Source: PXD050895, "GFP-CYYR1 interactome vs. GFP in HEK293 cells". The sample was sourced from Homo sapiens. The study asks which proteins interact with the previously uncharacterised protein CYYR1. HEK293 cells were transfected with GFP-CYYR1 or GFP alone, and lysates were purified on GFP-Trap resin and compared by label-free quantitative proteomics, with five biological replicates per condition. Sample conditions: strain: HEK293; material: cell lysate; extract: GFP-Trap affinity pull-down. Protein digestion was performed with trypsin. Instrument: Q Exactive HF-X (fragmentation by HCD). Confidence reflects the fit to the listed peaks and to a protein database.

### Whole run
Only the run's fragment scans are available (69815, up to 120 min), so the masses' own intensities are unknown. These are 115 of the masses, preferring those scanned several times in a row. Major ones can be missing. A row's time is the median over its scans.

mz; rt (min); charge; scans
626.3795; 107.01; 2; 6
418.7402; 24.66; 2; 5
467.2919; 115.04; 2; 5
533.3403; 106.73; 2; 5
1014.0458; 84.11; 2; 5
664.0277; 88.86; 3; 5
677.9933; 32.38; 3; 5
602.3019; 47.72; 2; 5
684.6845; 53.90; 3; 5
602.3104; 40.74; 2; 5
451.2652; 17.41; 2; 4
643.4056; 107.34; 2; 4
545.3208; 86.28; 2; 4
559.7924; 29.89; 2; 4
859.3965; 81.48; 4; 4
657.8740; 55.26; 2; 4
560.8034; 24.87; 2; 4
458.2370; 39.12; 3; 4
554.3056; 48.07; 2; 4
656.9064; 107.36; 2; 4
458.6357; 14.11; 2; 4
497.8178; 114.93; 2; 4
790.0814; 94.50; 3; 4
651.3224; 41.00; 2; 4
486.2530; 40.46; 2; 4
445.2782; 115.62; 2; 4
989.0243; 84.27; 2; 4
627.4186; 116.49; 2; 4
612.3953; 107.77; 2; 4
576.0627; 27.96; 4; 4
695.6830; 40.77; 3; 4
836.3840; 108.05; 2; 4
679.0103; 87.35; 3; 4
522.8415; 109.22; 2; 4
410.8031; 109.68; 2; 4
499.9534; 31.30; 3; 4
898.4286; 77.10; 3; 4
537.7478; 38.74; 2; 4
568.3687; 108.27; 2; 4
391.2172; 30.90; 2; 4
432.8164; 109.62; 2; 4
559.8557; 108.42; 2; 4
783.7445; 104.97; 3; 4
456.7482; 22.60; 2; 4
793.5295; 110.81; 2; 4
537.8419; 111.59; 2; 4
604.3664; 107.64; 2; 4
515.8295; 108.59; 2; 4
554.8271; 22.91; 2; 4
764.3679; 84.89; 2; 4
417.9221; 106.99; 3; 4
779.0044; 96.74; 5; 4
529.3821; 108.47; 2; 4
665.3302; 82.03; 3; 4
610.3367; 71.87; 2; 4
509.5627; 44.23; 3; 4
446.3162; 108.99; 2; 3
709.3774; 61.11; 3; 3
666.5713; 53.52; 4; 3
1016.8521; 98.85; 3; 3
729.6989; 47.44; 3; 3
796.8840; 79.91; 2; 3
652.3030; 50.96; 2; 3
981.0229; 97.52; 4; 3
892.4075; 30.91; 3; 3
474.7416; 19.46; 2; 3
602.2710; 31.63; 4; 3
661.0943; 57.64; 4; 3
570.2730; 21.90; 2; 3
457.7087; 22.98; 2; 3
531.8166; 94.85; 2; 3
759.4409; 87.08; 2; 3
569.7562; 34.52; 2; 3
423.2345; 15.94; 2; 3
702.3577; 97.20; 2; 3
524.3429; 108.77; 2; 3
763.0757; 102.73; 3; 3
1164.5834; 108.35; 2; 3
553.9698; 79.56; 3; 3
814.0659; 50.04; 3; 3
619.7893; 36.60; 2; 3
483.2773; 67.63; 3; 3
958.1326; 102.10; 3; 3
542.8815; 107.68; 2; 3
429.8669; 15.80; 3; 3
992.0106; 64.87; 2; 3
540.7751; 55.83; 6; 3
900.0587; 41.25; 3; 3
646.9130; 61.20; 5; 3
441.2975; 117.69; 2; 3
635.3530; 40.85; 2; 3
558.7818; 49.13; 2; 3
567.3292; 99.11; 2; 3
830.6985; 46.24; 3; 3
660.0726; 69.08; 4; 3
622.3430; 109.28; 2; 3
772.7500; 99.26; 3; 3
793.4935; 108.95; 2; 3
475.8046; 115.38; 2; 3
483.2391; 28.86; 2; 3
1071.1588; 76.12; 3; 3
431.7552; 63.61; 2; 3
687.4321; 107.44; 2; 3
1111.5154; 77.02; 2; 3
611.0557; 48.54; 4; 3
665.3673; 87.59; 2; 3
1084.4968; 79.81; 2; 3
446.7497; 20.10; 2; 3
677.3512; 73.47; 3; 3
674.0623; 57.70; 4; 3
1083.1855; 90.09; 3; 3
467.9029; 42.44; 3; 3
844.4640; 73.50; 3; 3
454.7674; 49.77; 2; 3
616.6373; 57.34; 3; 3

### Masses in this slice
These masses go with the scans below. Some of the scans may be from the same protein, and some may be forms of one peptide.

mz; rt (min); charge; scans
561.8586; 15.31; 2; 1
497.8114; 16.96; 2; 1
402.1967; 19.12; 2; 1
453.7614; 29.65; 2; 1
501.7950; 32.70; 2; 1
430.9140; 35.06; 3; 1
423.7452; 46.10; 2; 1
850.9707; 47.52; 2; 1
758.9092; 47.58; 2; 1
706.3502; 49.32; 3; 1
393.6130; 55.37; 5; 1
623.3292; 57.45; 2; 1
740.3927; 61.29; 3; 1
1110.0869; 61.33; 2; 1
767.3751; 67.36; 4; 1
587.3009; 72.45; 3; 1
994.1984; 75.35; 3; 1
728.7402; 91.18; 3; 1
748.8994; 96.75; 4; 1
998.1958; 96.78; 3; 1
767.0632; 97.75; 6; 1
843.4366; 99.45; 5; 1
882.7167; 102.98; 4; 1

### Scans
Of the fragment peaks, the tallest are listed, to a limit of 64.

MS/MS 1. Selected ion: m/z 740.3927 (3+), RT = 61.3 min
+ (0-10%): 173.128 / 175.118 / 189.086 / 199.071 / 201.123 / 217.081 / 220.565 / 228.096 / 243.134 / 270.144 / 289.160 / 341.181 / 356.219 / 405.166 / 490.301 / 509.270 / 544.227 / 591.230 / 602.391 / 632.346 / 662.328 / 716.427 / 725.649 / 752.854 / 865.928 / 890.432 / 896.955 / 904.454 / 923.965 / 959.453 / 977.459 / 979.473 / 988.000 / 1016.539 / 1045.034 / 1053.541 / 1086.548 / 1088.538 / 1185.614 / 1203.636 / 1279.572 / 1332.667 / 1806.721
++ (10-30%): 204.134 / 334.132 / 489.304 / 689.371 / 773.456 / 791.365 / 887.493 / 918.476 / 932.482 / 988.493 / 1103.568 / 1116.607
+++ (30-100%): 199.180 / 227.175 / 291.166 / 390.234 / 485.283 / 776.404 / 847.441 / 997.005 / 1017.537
Potential peptides: {"LLEASRAFEVSENGNLVVSGK": "99%"}
From: Fatty acid synthase (FASN, P49327)
What each peak is: 189.086 [int SE-28], 199.071 [int SE-18], 199.180 [a2], 204.134 [y2], 217.081 [int SE], 227.175 [b2], 243.134 [int LE], 291.166 [y3], 356.219 [b3], 390.234 [y4], 489.304 [y5], 509.270 [b9(2+)], 602.391 [y6], 716.427 [y7], 773.456 [y8], 865.928 [b16(2+)], 887.493 [y9], 896.955 [y17(2+)], 923.965 [y18-17(2+)], 932.482 [y18(2+)], 988.000 [y19-18(2+)], 988.493 [y19-17(2+)], 997.005 [y19(2+)], 1016.539 [y10], 1017.537 [b9], 1045.034 [y20-17(2+)], 1053.541 [y20(2+)], 1086.548 [y11-17], 1103.568 [y11], 1116.607 [b10], 1185.614 [b11-18], 1203.636 [b11], 1332.667 [b12]

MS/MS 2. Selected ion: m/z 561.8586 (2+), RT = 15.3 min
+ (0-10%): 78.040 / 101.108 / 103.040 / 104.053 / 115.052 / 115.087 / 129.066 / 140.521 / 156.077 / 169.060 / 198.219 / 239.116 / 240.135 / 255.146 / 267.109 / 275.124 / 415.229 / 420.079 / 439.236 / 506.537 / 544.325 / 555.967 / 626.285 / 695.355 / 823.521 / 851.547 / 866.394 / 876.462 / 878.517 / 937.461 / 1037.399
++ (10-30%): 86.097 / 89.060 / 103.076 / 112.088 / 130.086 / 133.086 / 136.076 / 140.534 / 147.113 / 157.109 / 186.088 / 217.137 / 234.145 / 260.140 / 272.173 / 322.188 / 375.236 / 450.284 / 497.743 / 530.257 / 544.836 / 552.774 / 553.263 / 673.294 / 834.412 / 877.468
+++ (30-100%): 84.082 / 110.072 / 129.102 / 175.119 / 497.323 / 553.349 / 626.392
Potential peptides: {"KVIREPKPR": "90%"}
From: Fatty acid synthase (FASN, P49327)
What each peak is: 84.082 [imm K-17], 86.097 [imm L/I], 101.108 [a1], 112.088 [imm R-17], 157.109 [y1-18], 175.119 [y1], 255.146 [y2-17], 272.173 [y2], 497.323 [y4], 553.349 [parent-17(2+)], 851.547 [b7], 878.517 [y7-17]

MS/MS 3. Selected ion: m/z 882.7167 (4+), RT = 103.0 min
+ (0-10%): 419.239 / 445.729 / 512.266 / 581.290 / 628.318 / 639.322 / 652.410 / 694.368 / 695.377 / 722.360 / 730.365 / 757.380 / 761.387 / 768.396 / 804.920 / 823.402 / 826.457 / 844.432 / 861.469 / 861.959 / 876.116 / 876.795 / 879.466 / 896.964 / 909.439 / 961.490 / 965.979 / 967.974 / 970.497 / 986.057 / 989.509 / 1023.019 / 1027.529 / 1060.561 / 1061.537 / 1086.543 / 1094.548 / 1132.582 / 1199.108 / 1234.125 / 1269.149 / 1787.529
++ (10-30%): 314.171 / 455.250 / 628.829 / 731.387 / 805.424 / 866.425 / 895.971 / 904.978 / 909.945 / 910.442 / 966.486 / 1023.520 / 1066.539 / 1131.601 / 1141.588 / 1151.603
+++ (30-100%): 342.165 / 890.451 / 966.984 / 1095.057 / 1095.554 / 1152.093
Potential peptides: {"LLEQGLRHSQDLAFLSMLNDIAAVPATAMPFR with an M+2 precursor": "90%"}
From: Fatty acid synthase (FASN, P49327)
What each peak is: 419.239 [y3], 445.729 [y8(2+)], 639.322 [b11(2+)], 722.360 [y6], 731.387 [b13(2+)], 761.387 [b20(3+)], 804.920 [b14(2+)], 805.424 [b14(2+) isotope], 861.469 [b15(2+)], 879.466 [b24(3+)], 890.451 [y8], 895.971 [b16-18(2+)], 904.978 [b16(2+)], 961.490 [b17-18(2+)], 970.497 [b17(2+)], 989.509 [y9], 1060.561 [y10], 1131.601 [y11], 1132.582 [b20-18(2+)], 1141.588 [b20(2+)], 1269.149 [b23(2+)]

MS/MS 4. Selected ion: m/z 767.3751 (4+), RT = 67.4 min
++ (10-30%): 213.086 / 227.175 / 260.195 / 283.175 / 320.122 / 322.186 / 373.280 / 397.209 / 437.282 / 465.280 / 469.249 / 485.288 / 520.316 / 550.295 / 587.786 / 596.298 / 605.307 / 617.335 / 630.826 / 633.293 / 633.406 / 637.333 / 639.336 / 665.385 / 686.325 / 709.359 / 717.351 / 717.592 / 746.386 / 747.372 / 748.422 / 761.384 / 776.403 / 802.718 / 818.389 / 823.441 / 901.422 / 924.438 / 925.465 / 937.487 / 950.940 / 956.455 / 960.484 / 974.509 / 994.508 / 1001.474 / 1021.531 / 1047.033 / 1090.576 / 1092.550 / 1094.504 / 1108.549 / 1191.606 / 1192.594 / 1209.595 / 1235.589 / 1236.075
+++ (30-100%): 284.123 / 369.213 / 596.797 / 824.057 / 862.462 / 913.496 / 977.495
Potential peptides: {"LSPDAIPGKWTSQDSLLGM[+15.9949]EFSGRDASGK": "60%", "something else": "40%"}
From: Fatty acid synthase (FASN, P49327), if the peptide is right
What each peak is: 717.351 [y27(4+)], 824.057 [y23(3+)], 862.462 [b9-17], 925.465 [b18-17(2+)], 950.940 [y18(2+)], 1001.474 [y19(2+)], 1094.504 [y20(2+)], 1235.589 [y23(2+)]
Apparently also in the isolation window: IITHPNFNGNTLDNDIM[+15.9949]LIK (3+, m/z 767.07): 227.175 [b2], 260.195 [y2], 373.280 [y3], 465.280 [b4], 520.316 [y4], 633.406 [y5], 937.487 [b8], 977.495 [y8], 994.508 [b9], 1090.576 [y9], 1108.549 [b10], 1209.595 [b11]

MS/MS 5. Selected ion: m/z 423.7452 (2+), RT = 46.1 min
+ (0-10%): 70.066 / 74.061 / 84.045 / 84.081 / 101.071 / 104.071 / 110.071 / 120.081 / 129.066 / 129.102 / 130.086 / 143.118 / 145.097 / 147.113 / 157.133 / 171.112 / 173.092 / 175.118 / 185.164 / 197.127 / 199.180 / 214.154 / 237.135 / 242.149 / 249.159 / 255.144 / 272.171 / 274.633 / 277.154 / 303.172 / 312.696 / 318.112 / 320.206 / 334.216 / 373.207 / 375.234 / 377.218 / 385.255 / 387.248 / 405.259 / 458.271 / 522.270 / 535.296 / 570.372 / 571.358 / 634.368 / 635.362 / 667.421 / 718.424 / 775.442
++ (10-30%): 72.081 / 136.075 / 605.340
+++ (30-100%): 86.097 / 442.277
Potential peptides: {"AGLYGLPR": "99%"}
From: Fatty acid synthase (FASN, P49327)
What each peak is: 70.066 [imm P], 86.097 [imm L/I], 101.071 [a2], 129.066 [b2], 136.075 [imm Y], 143.118 [int GL-28], 171.112 [int GL], 175.118 [y1], 214.154 [a3], 242.149 [b3], 249.159 [int LY-28], 255.144 [y2-17], 272.171 [y2], 277.154 [int LY], 303.172 [y5(2+)], 385.255 [y3], 442.277 [y4], 605.340 [y5], 718.424 [y6], 775.442 [y7]
Apparently also in the isolation window: VHIGQVIM[+15.9949]SIR (3+, m/z 423.58): 237.135 [b2], 375.234 [y3], 522.270 [y4], 535.296 [b5], 634.368 [b6]

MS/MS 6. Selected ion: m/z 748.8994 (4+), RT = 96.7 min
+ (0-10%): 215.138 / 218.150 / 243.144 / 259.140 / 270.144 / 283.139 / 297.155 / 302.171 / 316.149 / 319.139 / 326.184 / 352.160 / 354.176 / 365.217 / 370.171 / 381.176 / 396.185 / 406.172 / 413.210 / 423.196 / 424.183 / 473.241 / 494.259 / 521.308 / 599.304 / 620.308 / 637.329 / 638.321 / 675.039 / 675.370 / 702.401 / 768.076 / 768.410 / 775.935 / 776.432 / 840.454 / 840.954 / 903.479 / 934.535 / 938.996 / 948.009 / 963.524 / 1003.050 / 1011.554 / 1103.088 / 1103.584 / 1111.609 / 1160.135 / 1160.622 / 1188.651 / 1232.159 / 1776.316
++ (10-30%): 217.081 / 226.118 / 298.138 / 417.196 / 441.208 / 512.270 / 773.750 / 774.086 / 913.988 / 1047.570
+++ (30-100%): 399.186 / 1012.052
Potential peptides: {"DTVTISGPQAPVFEFVEQLRKEGVFAK": "99%"}
From: Fatty acid synthase (FASN, P49327)
What each peak is: 215.138 [int TI], 217.081 [b2], 218.150 [y2], 226.118 [int PQ], 283.139 [int GPQ], 297.155 [int PQA], 298.138 [b3-18], 302.171 [int TVT], 316.149 [b3], 354.176 [int GPQA], 365.217 [y3], 370.171 [int SGPQ], 399.186 [b4-18], 406.172 [int FEF-18], 417.196 [b4], 424.183 [int FEF], 473.241 [int PVFE], 512.270 [b5-18], 521.308 [y5], 599.304 [b6-18], 620.308 [int PVFEF], 675.039 [y17(3+)], 675.370 [y17(3+) isotope], 702.401 [y12(2+)], 773.750 [y20(3+)], 774.086 [y20(3+) isotope], 775.935 [y13(2+)], 776.432 [y13(2+) isotope], 840.454 [y14(2+)], 840.954 [y14(2+) isotope], 913.988 [y15(2+)], 934.535 [y8], 963.524 [y16(2+)], 1003.050 [y17-18(2+)], 1012.052 [y17(2+)], 1047.570 [y18(2+)], 1103.088 [y19-17(2+)], 1103.584 [y19-17(2+) isotope], 1111.609 [y19(2+)], 1160.135 [y20(2+)], 1232.159 [y22(2+)]

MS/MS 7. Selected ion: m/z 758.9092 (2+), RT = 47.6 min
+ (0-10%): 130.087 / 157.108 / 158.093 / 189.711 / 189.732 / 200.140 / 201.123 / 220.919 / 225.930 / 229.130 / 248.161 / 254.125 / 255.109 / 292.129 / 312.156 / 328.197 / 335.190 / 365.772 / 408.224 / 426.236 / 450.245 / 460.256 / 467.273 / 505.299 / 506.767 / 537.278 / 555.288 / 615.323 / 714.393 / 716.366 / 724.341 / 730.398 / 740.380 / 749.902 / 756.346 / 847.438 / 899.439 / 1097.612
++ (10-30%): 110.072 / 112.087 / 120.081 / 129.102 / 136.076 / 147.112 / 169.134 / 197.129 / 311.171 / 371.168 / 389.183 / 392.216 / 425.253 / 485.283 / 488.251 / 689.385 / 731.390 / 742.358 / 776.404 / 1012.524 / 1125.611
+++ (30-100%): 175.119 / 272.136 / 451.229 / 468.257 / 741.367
Potential peptides: {"CATRQEPLLIGSTK": "90%"}
From: Fatty acid synthase (FASN, P49327)
What each peak is: 112.087 [imm R-17], 129.102 [y1-18], 130.087 [y1-17], 147.112 [y1], 248.161 [y2], 335.190 [y3], 392.216 [y4], 505.299 [y5], 506.767 [b9(2+)], 749.902 [parent-18(2+)], 899.439 [b8], 1012.524 [b9], 1097.612 [a10], 1125.611 [b10]

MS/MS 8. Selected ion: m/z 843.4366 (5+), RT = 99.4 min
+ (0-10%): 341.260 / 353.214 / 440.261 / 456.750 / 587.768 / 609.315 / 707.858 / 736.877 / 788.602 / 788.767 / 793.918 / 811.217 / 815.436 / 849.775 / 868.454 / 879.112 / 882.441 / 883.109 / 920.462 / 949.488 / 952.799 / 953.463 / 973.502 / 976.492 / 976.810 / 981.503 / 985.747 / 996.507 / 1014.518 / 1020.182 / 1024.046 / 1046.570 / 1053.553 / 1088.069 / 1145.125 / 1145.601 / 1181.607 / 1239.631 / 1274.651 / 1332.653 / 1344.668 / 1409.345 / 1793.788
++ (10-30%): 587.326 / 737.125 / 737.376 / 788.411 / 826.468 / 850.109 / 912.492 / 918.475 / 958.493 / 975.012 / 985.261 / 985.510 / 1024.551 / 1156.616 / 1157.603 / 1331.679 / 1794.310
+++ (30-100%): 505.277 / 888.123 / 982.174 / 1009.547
Potential peptides: {"DHRDNLEFFLAGIGRLHLSGIDANPNALFPPVEFPAPR": "90%"}
From: Fatty acid synthase (FASN, P49327)
What each peak is: 440.261 [y4], 456.750 [y8(2+)], 505.277 [y9(2+)], 587.326 [y5], 587.768 [b9(2+)], 815.436 [y7], 850.109 [b23(3+)], 888.123 [b24(3+)], 912.492 [y8], 920.462 [b25(3+)], 958.493 [b26(3+)], 982.174 [b27(3+)], 996.507 [b17(2+)], 1009.547 [y9], 1088.069 [b19-17(2+)], 1156.616 [y10], 1181.607 [b21(2+)], 1274.651 [b23(2+)], 1331.679 [b24(2+)]

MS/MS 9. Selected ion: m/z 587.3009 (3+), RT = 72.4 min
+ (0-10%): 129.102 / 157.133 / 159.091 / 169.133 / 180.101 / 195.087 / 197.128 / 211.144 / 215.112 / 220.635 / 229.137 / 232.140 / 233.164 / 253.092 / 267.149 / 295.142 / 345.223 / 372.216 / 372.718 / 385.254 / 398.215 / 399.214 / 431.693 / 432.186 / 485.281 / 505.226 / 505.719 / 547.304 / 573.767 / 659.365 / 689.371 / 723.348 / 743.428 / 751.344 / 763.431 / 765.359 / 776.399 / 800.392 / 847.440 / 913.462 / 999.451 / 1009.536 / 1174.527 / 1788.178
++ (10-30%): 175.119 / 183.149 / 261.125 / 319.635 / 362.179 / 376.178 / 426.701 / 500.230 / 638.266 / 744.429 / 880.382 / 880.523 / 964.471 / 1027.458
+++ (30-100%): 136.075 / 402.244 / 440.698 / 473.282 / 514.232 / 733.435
Potential peptides: {"DHRDNLEFFLAGIGR": "99%"}
From: Fatty acid synthase (FASN, P49327)
What each peak is: 175.119 [y1], 215.112 [y2-17], 232.140 [y2], 253.092 [b2], 267.149 [int FF-28], 295.142 [int FF], 319.635 [b5(2+)], 345.223 [y3], 376.178 [b6(2+)], 402.244 [y4], 431.693 [b7-18(2+)], 432.186 [b7-17(2+)], 440.698 [b7(2+)], 473.282 [y5], 505.226 [b8-18(2+)], 505.719 [b8-17(2+)], 514.232 [b8(2+)], 638.266 [b5], 723.348 [a6], 733.435 [y7], 751.344 [b6], 880.382 [b7], 1009.536 [y9], 1027.458 [b8], 1174.527 [b9]

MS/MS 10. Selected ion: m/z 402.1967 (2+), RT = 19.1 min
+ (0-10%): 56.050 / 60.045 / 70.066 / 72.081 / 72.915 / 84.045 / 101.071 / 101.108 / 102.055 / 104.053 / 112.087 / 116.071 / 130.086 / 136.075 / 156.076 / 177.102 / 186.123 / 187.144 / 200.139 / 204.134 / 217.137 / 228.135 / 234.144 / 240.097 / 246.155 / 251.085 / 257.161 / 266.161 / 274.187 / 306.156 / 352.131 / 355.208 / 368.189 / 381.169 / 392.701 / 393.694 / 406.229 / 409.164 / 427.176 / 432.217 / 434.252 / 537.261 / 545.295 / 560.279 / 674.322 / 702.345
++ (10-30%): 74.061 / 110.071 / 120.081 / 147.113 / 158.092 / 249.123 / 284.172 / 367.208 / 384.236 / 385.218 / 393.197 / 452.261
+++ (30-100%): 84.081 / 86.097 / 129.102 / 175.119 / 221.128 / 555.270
Potential peptides: {"TFCPAHK": "99%"}
From: Fatty acid synthase (FASN, P49327)
What each peak is: 70.066 [imm P], 74.061 [a1], 84.081 [imm K-17], 101.108 [imm K], 110.071 [imm H], 120.081 [imm F], 129.102 [y1-18], 130.086 [y1-17], 147.113 [y1], 221.128 [a2], 249.123 [b2], 266.161 [y2-18], 284.172 [y2], 306.156 [int PAH], 352.131 [b3], 355.208 [y3], 409.164 [int CPAH], 434.252 [y4-18], 452.261 [y4], 555.270 [y5], 702.345 [y6]

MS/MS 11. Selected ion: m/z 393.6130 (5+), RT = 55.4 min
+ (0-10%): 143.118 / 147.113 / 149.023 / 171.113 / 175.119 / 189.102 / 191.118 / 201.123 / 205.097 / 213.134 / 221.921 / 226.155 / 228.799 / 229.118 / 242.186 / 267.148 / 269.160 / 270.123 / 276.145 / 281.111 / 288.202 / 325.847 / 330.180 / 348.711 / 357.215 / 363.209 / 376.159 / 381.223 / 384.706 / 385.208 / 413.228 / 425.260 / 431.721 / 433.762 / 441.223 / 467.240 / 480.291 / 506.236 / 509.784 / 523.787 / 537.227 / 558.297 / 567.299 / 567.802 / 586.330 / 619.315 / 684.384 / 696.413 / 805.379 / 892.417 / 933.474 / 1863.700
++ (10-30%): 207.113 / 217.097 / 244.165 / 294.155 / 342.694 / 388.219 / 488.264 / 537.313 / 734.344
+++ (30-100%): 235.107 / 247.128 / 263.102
Potential peptides: {"LKDLSRFDASFFGVHPK": "99%"}
From: Fatty acid synthase (FASN, P49327)
What each peak is: 147.113 [y1], 191.118 [y3(2+)], 226.155 [y2-18], 228.799 [y6(3+)], 242.186 [b2], 244.165 [y2], 269.160 [y5(2+)], 294.155 [int GVH], 325.847 [b8(3+)], 342.694 [y6(2+)], 357.215 [b3], 381.223 [y3], 441.223 [int FGVH], 480.291 [y4], 488.264 [b8(2+)], 506.236 [int SRFD], 523.787 [b9(2+)], 537.313 [y5], 558.297 [b10-18(2+)], 567.299 [b10(2+)], 567.802 [b10(2+) isotope], 684.384 [y6]

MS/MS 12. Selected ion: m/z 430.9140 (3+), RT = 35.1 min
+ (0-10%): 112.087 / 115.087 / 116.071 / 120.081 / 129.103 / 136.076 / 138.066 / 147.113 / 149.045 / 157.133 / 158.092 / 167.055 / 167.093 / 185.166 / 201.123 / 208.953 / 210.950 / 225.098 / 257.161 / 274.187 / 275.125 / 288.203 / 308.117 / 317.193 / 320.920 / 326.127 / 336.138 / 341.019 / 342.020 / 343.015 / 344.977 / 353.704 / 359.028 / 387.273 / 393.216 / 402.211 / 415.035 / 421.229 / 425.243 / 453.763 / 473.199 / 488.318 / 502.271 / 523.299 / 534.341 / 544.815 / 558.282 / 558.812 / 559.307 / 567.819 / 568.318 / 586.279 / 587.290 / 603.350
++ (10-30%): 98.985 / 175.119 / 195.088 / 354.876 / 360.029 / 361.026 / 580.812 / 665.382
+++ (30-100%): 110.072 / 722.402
Potential peptides: {"LDRFRDSILR": "99%"}
From: Fatty acid synthase (FASN, P49327)
What each peak is: 112.087 [imm R-17], 120.081 [imm F], 158.092 [y1-17], 175.119 [y1], 201.123 [a2], 288.203 [y2], 354.876 [y8(3+)], 402.211 [b6(2+)], 425.243 [parent-17(3+)], 453.763 [y7(2+)], 488.318 [y4], 502.271 [b8(2+)], 523.299 [y8-17(2+)], 558.812 [b9(2+)], 580.812 [y9-17(2+)], 603.350 [y5]
Apparently also in the isolation window: HGMFLVR (2+, m/z 430.23): 195.088 [b2], 274.187 [y2], 326.127 [b3], 387.273 [y3], 473.199 [b4], 534.341 [y4], 586.279 [b5], 665.382 [y5], 722.402 [y6]

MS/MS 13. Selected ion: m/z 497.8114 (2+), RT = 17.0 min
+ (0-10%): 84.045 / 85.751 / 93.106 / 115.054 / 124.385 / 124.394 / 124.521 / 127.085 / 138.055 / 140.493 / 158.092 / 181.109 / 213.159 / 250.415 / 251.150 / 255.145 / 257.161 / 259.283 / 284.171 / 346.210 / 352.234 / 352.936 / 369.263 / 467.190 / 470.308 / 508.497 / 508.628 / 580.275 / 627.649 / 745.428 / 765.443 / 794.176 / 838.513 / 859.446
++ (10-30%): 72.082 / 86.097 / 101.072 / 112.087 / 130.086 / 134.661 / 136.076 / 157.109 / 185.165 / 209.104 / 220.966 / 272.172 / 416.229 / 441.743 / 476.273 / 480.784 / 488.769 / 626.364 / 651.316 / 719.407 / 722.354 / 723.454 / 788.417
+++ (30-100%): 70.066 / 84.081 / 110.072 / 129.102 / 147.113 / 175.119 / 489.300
Relative to scan 2, this peptide measures about 128.09 Da lighter. The peaks in common include that scan's y1 and y2. Moved by the same mass: scan 2's b7 to 723.454 (b6 here).
Potential peptides: {"VIREPKPR": "85%", "something else": "15%"}
From: Fatty acid synthase (FASN, P49327)
What each peak is: 70.066 [imm P], 72.082 [imm V], 84.045 [imm E-18], 84.081 [imm K-17], 86.097 [imm L/I], 112.087 [imm R-17], 157.109 [y1-18], 158.092 [y1-17], 175.119 [y1], 185.165 [a2], 213.159 [b2], 255.145 [y2-17], 272.172 [y2], 352.234 [b3-17], 369.263 [b3], 489.300 [parent-17(2+)], 626.364 [y5], 723.454 [b6], 765.443 [y6-17]
Apparently also in the isolation window: HAEELAAQK (2+, m/z 498.76): 147.113 [y1], 209.104 [b2], 346.210 [y3], 467.190 [b4], 580.275 [b5], 651.316 [b6], 788.417 [y7]

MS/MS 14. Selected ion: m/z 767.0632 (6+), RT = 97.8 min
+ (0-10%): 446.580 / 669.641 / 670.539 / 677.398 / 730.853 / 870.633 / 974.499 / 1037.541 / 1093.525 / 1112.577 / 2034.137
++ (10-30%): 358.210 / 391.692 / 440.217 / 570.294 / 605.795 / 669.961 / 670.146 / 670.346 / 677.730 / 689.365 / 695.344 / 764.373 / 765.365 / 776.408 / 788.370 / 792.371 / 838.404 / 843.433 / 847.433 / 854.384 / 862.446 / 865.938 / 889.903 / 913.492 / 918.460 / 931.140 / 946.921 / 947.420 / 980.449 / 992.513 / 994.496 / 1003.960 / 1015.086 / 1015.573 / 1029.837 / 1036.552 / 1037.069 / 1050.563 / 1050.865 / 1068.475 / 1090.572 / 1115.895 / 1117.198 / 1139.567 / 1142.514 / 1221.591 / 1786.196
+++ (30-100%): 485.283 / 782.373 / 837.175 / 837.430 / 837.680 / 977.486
Potential peptides: {"RPTPQDSPIFLPVDDTSFRWVESLKGILADEDSSRPVWLK": "60%", "something else": "40%"}
From: Fatty acid synthase (FASN, P49327), if the peptide is right
What each peak is: 391.692 [b7(2+)], 440.217 [b8(2+)], 570.294 [b10(2+)], 695.344 [b6], 764.373 [b7-18], 765.365 [b7-17], 782.373 [b7], 843.433 [y15(2+)], 974.499 [b9-18], 992.513 [b9], 1112.577 [y20-18(2+)], 1115.895 [y29(3+)], 1139.567 [b10]

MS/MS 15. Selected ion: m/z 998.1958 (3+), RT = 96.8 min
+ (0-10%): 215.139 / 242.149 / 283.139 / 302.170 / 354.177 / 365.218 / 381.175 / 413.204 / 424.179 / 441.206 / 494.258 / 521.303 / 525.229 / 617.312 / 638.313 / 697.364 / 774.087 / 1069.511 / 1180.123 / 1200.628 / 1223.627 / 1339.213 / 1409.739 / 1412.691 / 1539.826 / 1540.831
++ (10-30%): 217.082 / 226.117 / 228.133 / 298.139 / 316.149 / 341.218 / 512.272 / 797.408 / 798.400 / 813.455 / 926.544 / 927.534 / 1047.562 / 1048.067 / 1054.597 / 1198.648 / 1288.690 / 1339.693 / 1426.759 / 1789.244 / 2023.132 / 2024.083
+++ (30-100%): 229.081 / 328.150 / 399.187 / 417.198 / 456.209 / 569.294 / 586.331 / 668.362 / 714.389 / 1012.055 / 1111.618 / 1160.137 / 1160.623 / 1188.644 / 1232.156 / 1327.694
The same neutral mass as scan 6, at another charge and at about the same time. The peaks in common include scan 6's b4, y3, y5, y17(2+), y18(2+), y19(2+), y20(2+) and y22(2+).
Potential peptides: {"DTVTISGPQAPVFEFVEQLRKEGVFAK": "90%"}
From: Fatty acid synthase (FASN, P49327)
What each peak is: 217.082 [b2], 283.139 [int GPQ], 298.139 [b3-18], 302.170 [int TVT], 316.149 [b3], 354.177 [int GPQA], 365.218 [y3], 399.187 [b4-18], 417.198 [b4], 512.272 [b5-18], 521.303 [y5], 617.312 [b6], 1012.055 [y17(2+)], 1047.562 [y18(2+)], 1048.067 [y18(2+) isotope], 1111.618 [y19(2+)], 1160.137 [y20(2+)], 1180.123 [y21-17(2+)], 1188.644 [y21(2+)], 1223.627 [y22-17(2+)], 1232.156 [y22(2+)], 1288.690 [y23(2+)], 1339.213 [y24(2+)], 2023.132 [y17]

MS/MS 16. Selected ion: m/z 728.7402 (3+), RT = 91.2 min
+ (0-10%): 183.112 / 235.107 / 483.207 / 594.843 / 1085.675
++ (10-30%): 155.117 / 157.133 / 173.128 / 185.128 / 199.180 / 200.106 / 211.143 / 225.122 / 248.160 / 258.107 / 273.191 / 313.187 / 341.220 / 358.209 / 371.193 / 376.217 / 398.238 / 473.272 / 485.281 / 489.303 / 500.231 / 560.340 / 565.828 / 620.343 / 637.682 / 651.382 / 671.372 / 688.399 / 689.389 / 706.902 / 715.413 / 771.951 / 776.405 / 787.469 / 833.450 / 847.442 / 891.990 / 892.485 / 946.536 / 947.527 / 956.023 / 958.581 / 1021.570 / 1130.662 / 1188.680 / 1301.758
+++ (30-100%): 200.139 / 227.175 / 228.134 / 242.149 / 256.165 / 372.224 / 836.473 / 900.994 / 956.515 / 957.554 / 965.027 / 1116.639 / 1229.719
Potential peptides: {"AALQEELQLCKGLVQALQTK": "99%"}
From: Fatty acid synthase (FASN, P49327)
What each peak is: 157.133 [int AL-28], 185.128 [int AL], 242.149 [int LQ], 248.160 [y2], 256.165 [b3], 258.107 [int QE], 313.187 [int ALQ], 358.209 [y3-18], 371.193 [int LQE], 376.217 [y3], 489.303 [y4], 500.231 [int LQEE], 560.340 [y5], 594.843 [y11(2+)], 651.382 [y12(2+)], 671.372 [y6-17], 688.399 [y6], 706.902 [y13-17(2+)], 715.413 [y13(2+)], 771.951 [y14(2+)], 787.469 [y7], 836.473 [y15(2+)], 891.990 [y16-18(2+)], 892.485 [y16-17(2+)], 900.994 [y16(2+)], 956.023 [y17-18(2+)], 956.515 [y17-17(2+)], 965.027 [y17(2+)], 1021.570 [y18(2+)], 1085.675 [y10], 1188.680 [y11], 1301.758 [y12]
Apparently also in the isolation window: NIIGLLNVFTPQK (2+, m/z 728.93): 228.134 [b2], 341.220 [b3], 372.224 [y3], 398.238 [b4], 473.272 [y4], 620.343 [y5], 833.450 [y7], 946.536 [y8], 1116.639 [y10], 1229.719 [y11]

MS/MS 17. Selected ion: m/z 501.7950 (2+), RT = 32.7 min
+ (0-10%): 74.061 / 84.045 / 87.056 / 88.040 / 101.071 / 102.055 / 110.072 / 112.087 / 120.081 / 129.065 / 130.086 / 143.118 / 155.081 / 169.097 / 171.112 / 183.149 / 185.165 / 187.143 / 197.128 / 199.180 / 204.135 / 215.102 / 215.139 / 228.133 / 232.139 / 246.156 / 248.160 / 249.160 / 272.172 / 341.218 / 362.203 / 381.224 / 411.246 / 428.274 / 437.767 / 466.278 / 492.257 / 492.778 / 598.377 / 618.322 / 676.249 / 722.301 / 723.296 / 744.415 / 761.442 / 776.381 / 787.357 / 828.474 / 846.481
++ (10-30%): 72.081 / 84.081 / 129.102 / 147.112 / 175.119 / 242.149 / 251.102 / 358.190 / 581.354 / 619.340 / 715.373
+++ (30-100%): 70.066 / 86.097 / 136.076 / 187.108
Compared with scan 5, the neutral mass is about 156.10 Da heavier. The peaks in common include scan 5's b2, b3 and y1. Shifted by that mass, divided by the ion's charge: scan 5's y2 to 428.274 (y3 here), y4 to 598.377 (y5 here), y5 to 761.442 (y6 here), y5(2+) to 381.224 (y6(2+) here).
Potential peptides: {"AGLYGLPRR": "99%"}
From: Fatty acid synthase (FASN, P49327)
What each peak is: 70.066 [imm P], 86.097 [imm L/I], 101.071 [a2], 112.087 [imm R-17], 129.065 [b2], 136.076 [imm Y], 143.118 [int GL-28], 171.112 [int GL], 175.119 [y1], 242.149 [b3], 381.224 [y6(2+)], 411.246 [y3-17], 428.274 [y3], 437.767 [y7(2+)], 466.278 [y8(2+)], 581.354 [y5-17], 598.377 [y5], 744.415 [y6-17], 761.442 [y6], 828.474 [b8]

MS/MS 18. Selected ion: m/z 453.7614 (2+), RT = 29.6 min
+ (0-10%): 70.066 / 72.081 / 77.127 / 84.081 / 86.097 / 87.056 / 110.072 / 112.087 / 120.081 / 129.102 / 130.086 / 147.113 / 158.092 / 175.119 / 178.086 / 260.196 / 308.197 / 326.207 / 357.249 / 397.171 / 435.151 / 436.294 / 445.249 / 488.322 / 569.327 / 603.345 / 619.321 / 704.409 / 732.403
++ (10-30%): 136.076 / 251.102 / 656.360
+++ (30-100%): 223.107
Against scan 12, the neutral mass is about 384.21 Da lighter. Recurring here: that scan's y1, y4 and y5.
Potential peptides: {"FRDSILR": "90%"}
From: Fatty acid synthase (FASN, P49327)
What each peak is: 86.097 [imm L/I], 112.087 [imm R-17], 120.081 [imm F], 158.092 [y1-17], 175.119 [y1], 445.249 [parent-17(2+)], 488.322 [y4], 603.345 [y5], 619.321 [b5], 704.409 [a6], 732.403 [b6]

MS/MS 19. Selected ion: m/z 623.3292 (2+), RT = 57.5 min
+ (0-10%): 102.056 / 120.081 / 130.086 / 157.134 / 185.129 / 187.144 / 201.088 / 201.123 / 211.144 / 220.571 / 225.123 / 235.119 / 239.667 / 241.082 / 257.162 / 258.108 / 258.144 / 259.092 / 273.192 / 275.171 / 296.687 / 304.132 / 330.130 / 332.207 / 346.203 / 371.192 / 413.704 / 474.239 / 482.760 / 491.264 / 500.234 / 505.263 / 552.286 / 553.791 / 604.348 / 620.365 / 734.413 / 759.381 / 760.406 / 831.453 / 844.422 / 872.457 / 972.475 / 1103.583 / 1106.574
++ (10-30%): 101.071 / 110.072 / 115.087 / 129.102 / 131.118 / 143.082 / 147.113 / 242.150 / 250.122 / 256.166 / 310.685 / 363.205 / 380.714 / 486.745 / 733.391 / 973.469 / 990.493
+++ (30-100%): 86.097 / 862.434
Against scan 16, this peptide measures about 938.55 Da lighter. Recurring here: scan 16's b3. Shifted by that mass: that scan's y11 to 250.122 (y2 here), y12 to 363.205 (y3 here).
Potential peptides: {"AALQEELQLCK": "99%"}
From: Fatty acid synthase (FASN, P49327)
What each peak is: 86.097 [imm L/I], 101.071 [imm Q], 102.056 [imm E], 115.087 [a2], 129.102 [y1-18], 130.086 [y1-17], 143.082 [b2], 147.113 [y1], 157.134 [int AL-28], 185.129 [int AL], 241.082 [int EE-18], 242.150 [int LQ], 250.122 [y2], 256.166 [b3], 258.108 [int QE], 259.092 [int EE], 363.205 [y3], 371.192 [int LQE], 474.239 [y4-17], 486.745 [y8-18(2+)], 491.264 [y4], 500.234 [int LQEE], 604.348 [y5], 733.391 [y6], 844.422 [y7-18], 862.434 [y7], 972.475 [y8-18], 973.469 [y8-17], 990.493 [y8], 1103.583 [y9]

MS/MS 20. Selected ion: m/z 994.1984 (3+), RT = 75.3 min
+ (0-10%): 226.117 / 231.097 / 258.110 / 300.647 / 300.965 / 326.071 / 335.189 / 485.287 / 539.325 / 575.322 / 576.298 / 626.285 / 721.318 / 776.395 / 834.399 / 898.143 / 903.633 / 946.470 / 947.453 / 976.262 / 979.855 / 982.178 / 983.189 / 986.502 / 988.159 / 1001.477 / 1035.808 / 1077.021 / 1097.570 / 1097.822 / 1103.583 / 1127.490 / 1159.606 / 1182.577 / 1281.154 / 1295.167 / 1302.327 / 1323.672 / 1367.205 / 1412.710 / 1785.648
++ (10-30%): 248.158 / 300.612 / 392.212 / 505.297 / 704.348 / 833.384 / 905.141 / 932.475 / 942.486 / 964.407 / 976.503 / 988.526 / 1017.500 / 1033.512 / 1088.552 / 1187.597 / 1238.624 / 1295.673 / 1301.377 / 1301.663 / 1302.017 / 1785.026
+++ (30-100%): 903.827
Against scan 7, the neutral mass is about 1463.77 Da heavier. The peaks in common include scan 7's y2, y3, y4 and y5. Shifted by that mass, divided by the ion's charge: scan 7's b9(2+) to 1238.624 (b23(2+) here).
Potential peptides: {"VGDPQELNGITRALCATRQEPLLIGSTK": "60%", "something else": "40%"}
From: Fatty acid synthase (FASN, P49327), if the peptide is right
What each peak is: 248.158 [y2], 335.189 [y3], 392.212 [y4], 505.297 [y5], 626.285 [b6], 903.827 [y25(3+)], 988.526 [parent-17(3+)], 1077.021 [b20(2+)], 1238.624 [b23(2+)], 1295.167 [b24(2+)], 1295.673 [b24(2+) isotope], 1323.672 [b25(2+)], 1367.205 [b26(2+)]

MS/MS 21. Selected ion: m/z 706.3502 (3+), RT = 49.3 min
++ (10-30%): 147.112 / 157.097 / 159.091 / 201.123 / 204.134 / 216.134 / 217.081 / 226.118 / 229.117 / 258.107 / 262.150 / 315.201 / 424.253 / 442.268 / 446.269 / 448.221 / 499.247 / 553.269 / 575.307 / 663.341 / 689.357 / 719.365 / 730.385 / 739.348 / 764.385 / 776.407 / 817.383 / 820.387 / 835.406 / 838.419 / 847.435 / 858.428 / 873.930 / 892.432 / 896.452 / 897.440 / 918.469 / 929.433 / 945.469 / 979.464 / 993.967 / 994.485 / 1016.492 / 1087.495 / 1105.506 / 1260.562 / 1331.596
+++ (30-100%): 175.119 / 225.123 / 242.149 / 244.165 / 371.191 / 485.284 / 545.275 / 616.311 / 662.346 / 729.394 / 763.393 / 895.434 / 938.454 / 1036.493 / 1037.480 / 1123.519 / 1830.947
Potential peptides: {"LQELSSKADEASELACPTPK": "99%"}
From: Fatty acid synthase (FASN, P49327)
What each peak is: 147.112 [y1], 225.123 [b2-17], 242.149 [b2], 244.165 [y2], 371.191 [b3], 424.253 [y4-18], 442.268 [y4], 545.275 [y5], 616.311 [y6], 729.394 [y7], 817.383 [y16(2+)], 858.428 [y8], 873.930 [y17(2+)], 929.433 [y18-18(2+)], 938.454 [y18(2+)], 945.469 [y9], 993.967 [y19-17(2+)], 1016.492 [y10], 1260.562 [y12], 1331.596 [y13]

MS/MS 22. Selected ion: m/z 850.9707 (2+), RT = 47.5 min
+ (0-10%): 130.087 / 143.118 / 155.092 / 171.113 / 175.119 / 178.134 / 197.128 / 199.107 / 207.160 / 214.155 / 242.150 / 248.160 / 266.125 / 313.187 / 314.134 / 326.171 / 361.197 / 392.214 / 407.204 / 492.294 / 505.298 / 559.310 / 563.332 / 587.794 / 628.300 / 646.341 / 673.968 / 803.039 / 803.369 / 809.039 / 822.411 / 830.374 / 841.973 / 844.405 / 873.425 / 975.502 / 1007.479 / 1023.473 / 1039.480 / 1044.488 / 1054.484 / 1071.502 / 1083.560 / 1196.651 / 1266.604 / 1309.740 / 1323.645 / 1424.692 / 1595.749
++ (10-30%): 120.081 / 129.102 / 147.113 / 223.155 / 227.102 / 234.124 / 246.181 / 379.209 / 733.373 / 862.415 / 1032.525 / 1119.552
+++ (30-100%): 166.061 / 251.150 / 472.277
Against scan 7, the neutral mass is about 184.12 Da heavier. Shared peaks include scan 7's y1, y2, y4 and y5. Moved by the same mass: scan 7's b8 to 1083.560 (b10 here), b9 to 1196.651 (b11 here), b10 to 1309.740 (b12 here).
Potential peptides: {"ALCATRQEPLLIGSTK": "90%"}
From: Fatty acid synthase (FASN, P49327)
What each peak is: 129.102 [y1-18], 130.087 [y1-17], 147.113 [y1], 248.160 [y2], 392.214 [y4], 505.298 [y5], 841.973 [parent-18(2+)], 873.425 [b8], 1083.560 [b10], 1196.651 [b11], 1309.740 [b12]

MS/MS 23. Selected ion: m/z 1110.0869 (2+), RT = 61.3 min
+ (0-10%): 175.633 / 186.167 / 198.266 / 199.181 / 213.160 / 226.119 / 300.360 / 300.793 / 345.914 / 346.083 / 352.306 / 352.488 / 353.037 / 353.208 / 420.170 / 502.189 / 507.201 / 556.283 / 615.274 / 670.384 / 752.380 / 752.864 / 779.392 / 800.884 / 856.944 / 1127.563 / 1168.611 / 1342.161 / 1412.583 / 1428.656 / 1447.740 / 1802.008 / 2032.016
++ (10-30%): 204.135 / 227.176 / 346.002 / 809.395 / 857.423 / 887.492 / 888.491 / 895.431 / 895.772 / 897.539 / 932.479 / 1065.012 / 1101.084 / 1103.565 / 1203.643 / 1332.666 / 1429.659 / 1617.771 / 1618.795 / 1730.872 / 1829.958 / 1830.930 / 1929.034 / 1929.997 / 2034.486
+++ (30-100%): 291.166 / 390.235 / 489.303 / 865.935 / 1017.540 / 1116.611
The same neutral mass as scan 1, at another charge and at about the same time. The peaks in common include that scan's b16(2+), y2, y3, y4, y5, y9, y11 and y18(2+).
Potential peptides: {"LLEASRAFEVSENGNLVVSGK": "99%"}
From: Fatty acid synthase (FASN, P49327)
What each peak is: 199.181 [a2], 204.135 [y2], 213.160 [int LV], 227.176 [b2], 291.166 [y3], 390.235 [y4], 489.303 [y5], 670.384 [b6], 752.380 [b14(2+)], 800.884 [b15-17(2+)], 809.395 [b15(2+)], 856.944 [b16-18(2+)], 857.423 [b16-17(2+)], 865.935 [b16(2+)], 887.492 [y9], 888.491 [b8], 932.479 [y18(2+)], 1017.540 [b9], 1101.084 [parent-18(2+)], 1103.565 [y11], 1116.611 [b10], 1203.643 [b11], 1332.666 [b12], 1617.771 [b15], 1730.872 [b16], 1829.958 [b17], 1929.034 [b18]

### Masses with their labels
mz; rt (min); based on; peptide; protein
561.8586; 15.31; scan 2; KVIREPKPR; FASN
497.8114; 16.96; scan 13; VIREPKPR; FASN
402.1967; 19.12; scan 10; TFCPAHK; FASN
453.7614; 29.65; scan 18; FRDSILR; FASN
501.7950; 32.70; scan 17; AGLYGLPRR; FASN
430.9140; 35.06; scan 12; LDRFRDSILR; FASN
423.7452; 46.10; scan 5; AGLYGLPR; FASN
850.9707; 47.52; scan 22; ALCATRQEPLLIGSTK; FASN
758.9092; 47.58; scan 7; CATRQEPLLIGSTK; FASN
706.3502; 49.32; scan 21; LQELSSKADEASELACPTPK; FASN
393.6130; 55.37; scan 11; LKDLSRFDASFFGVHPK; FASN
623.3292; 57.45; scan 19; AALQEELQLCK; FASN
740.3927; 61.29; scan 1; LLEASRAFEVSENGNLVVSGK; FASN
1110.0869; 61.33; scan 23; LLEASRAFEVSENGNLVVSGK; FASN
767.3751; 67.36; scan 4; LSPDAIPGKWTSQDSLLGM[+15.9949]EFSGRDASGK (uncertain); FASN, if the peptide is right
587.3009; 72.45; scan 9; DHRDNLEFFLAGIGR; FASN
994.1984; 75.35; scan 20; VGDPQELNGITRALCATRQEPLLIGSTK (uncertain); FASN, if the peptide is right
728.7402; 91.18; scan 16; AALQEELQLCKGLVQALQTK; FASN
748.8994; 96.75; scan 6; DTVTISGPQAPVFEFVEQLRKEGVFAK; FASN
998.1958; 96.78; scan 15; DTVTISGPQAPVFEFVEQLRKEGVFAK; FASN
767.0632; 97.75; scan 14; RPTPQDSPIFLPVDDTSFRWVESLKGILADEDSSRPVWLK (uncertain); FASN, if the peptide is right
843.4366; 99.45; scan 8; DHRDNLEFFLAGIGRLHLSGIDANPNALFPPVEFPAPR; FASN
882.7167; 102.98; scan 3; LLEQGLRHSQDLAFLSMLNDIAAVPATAMPFR with an M+2 precursor; FASN

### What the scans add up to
- Scans 1, 2, 3, 5, 6, 7, 8, 9, 10, 11, 12, 13, 15, 16, 17, 18, 19, 21, 22 and 23: 18 peptides of Fatty acid synthase (FASN, P49327). These scans cover residues 42-50, 54-70, 311-326, 437-468, 513-522, 647-673, 700-708, 788-825, 937-957, 1132-1151, 1879-1885 and 2187-2206 of its 2511 residues. Scans 4, 14 and 20 may belong here too.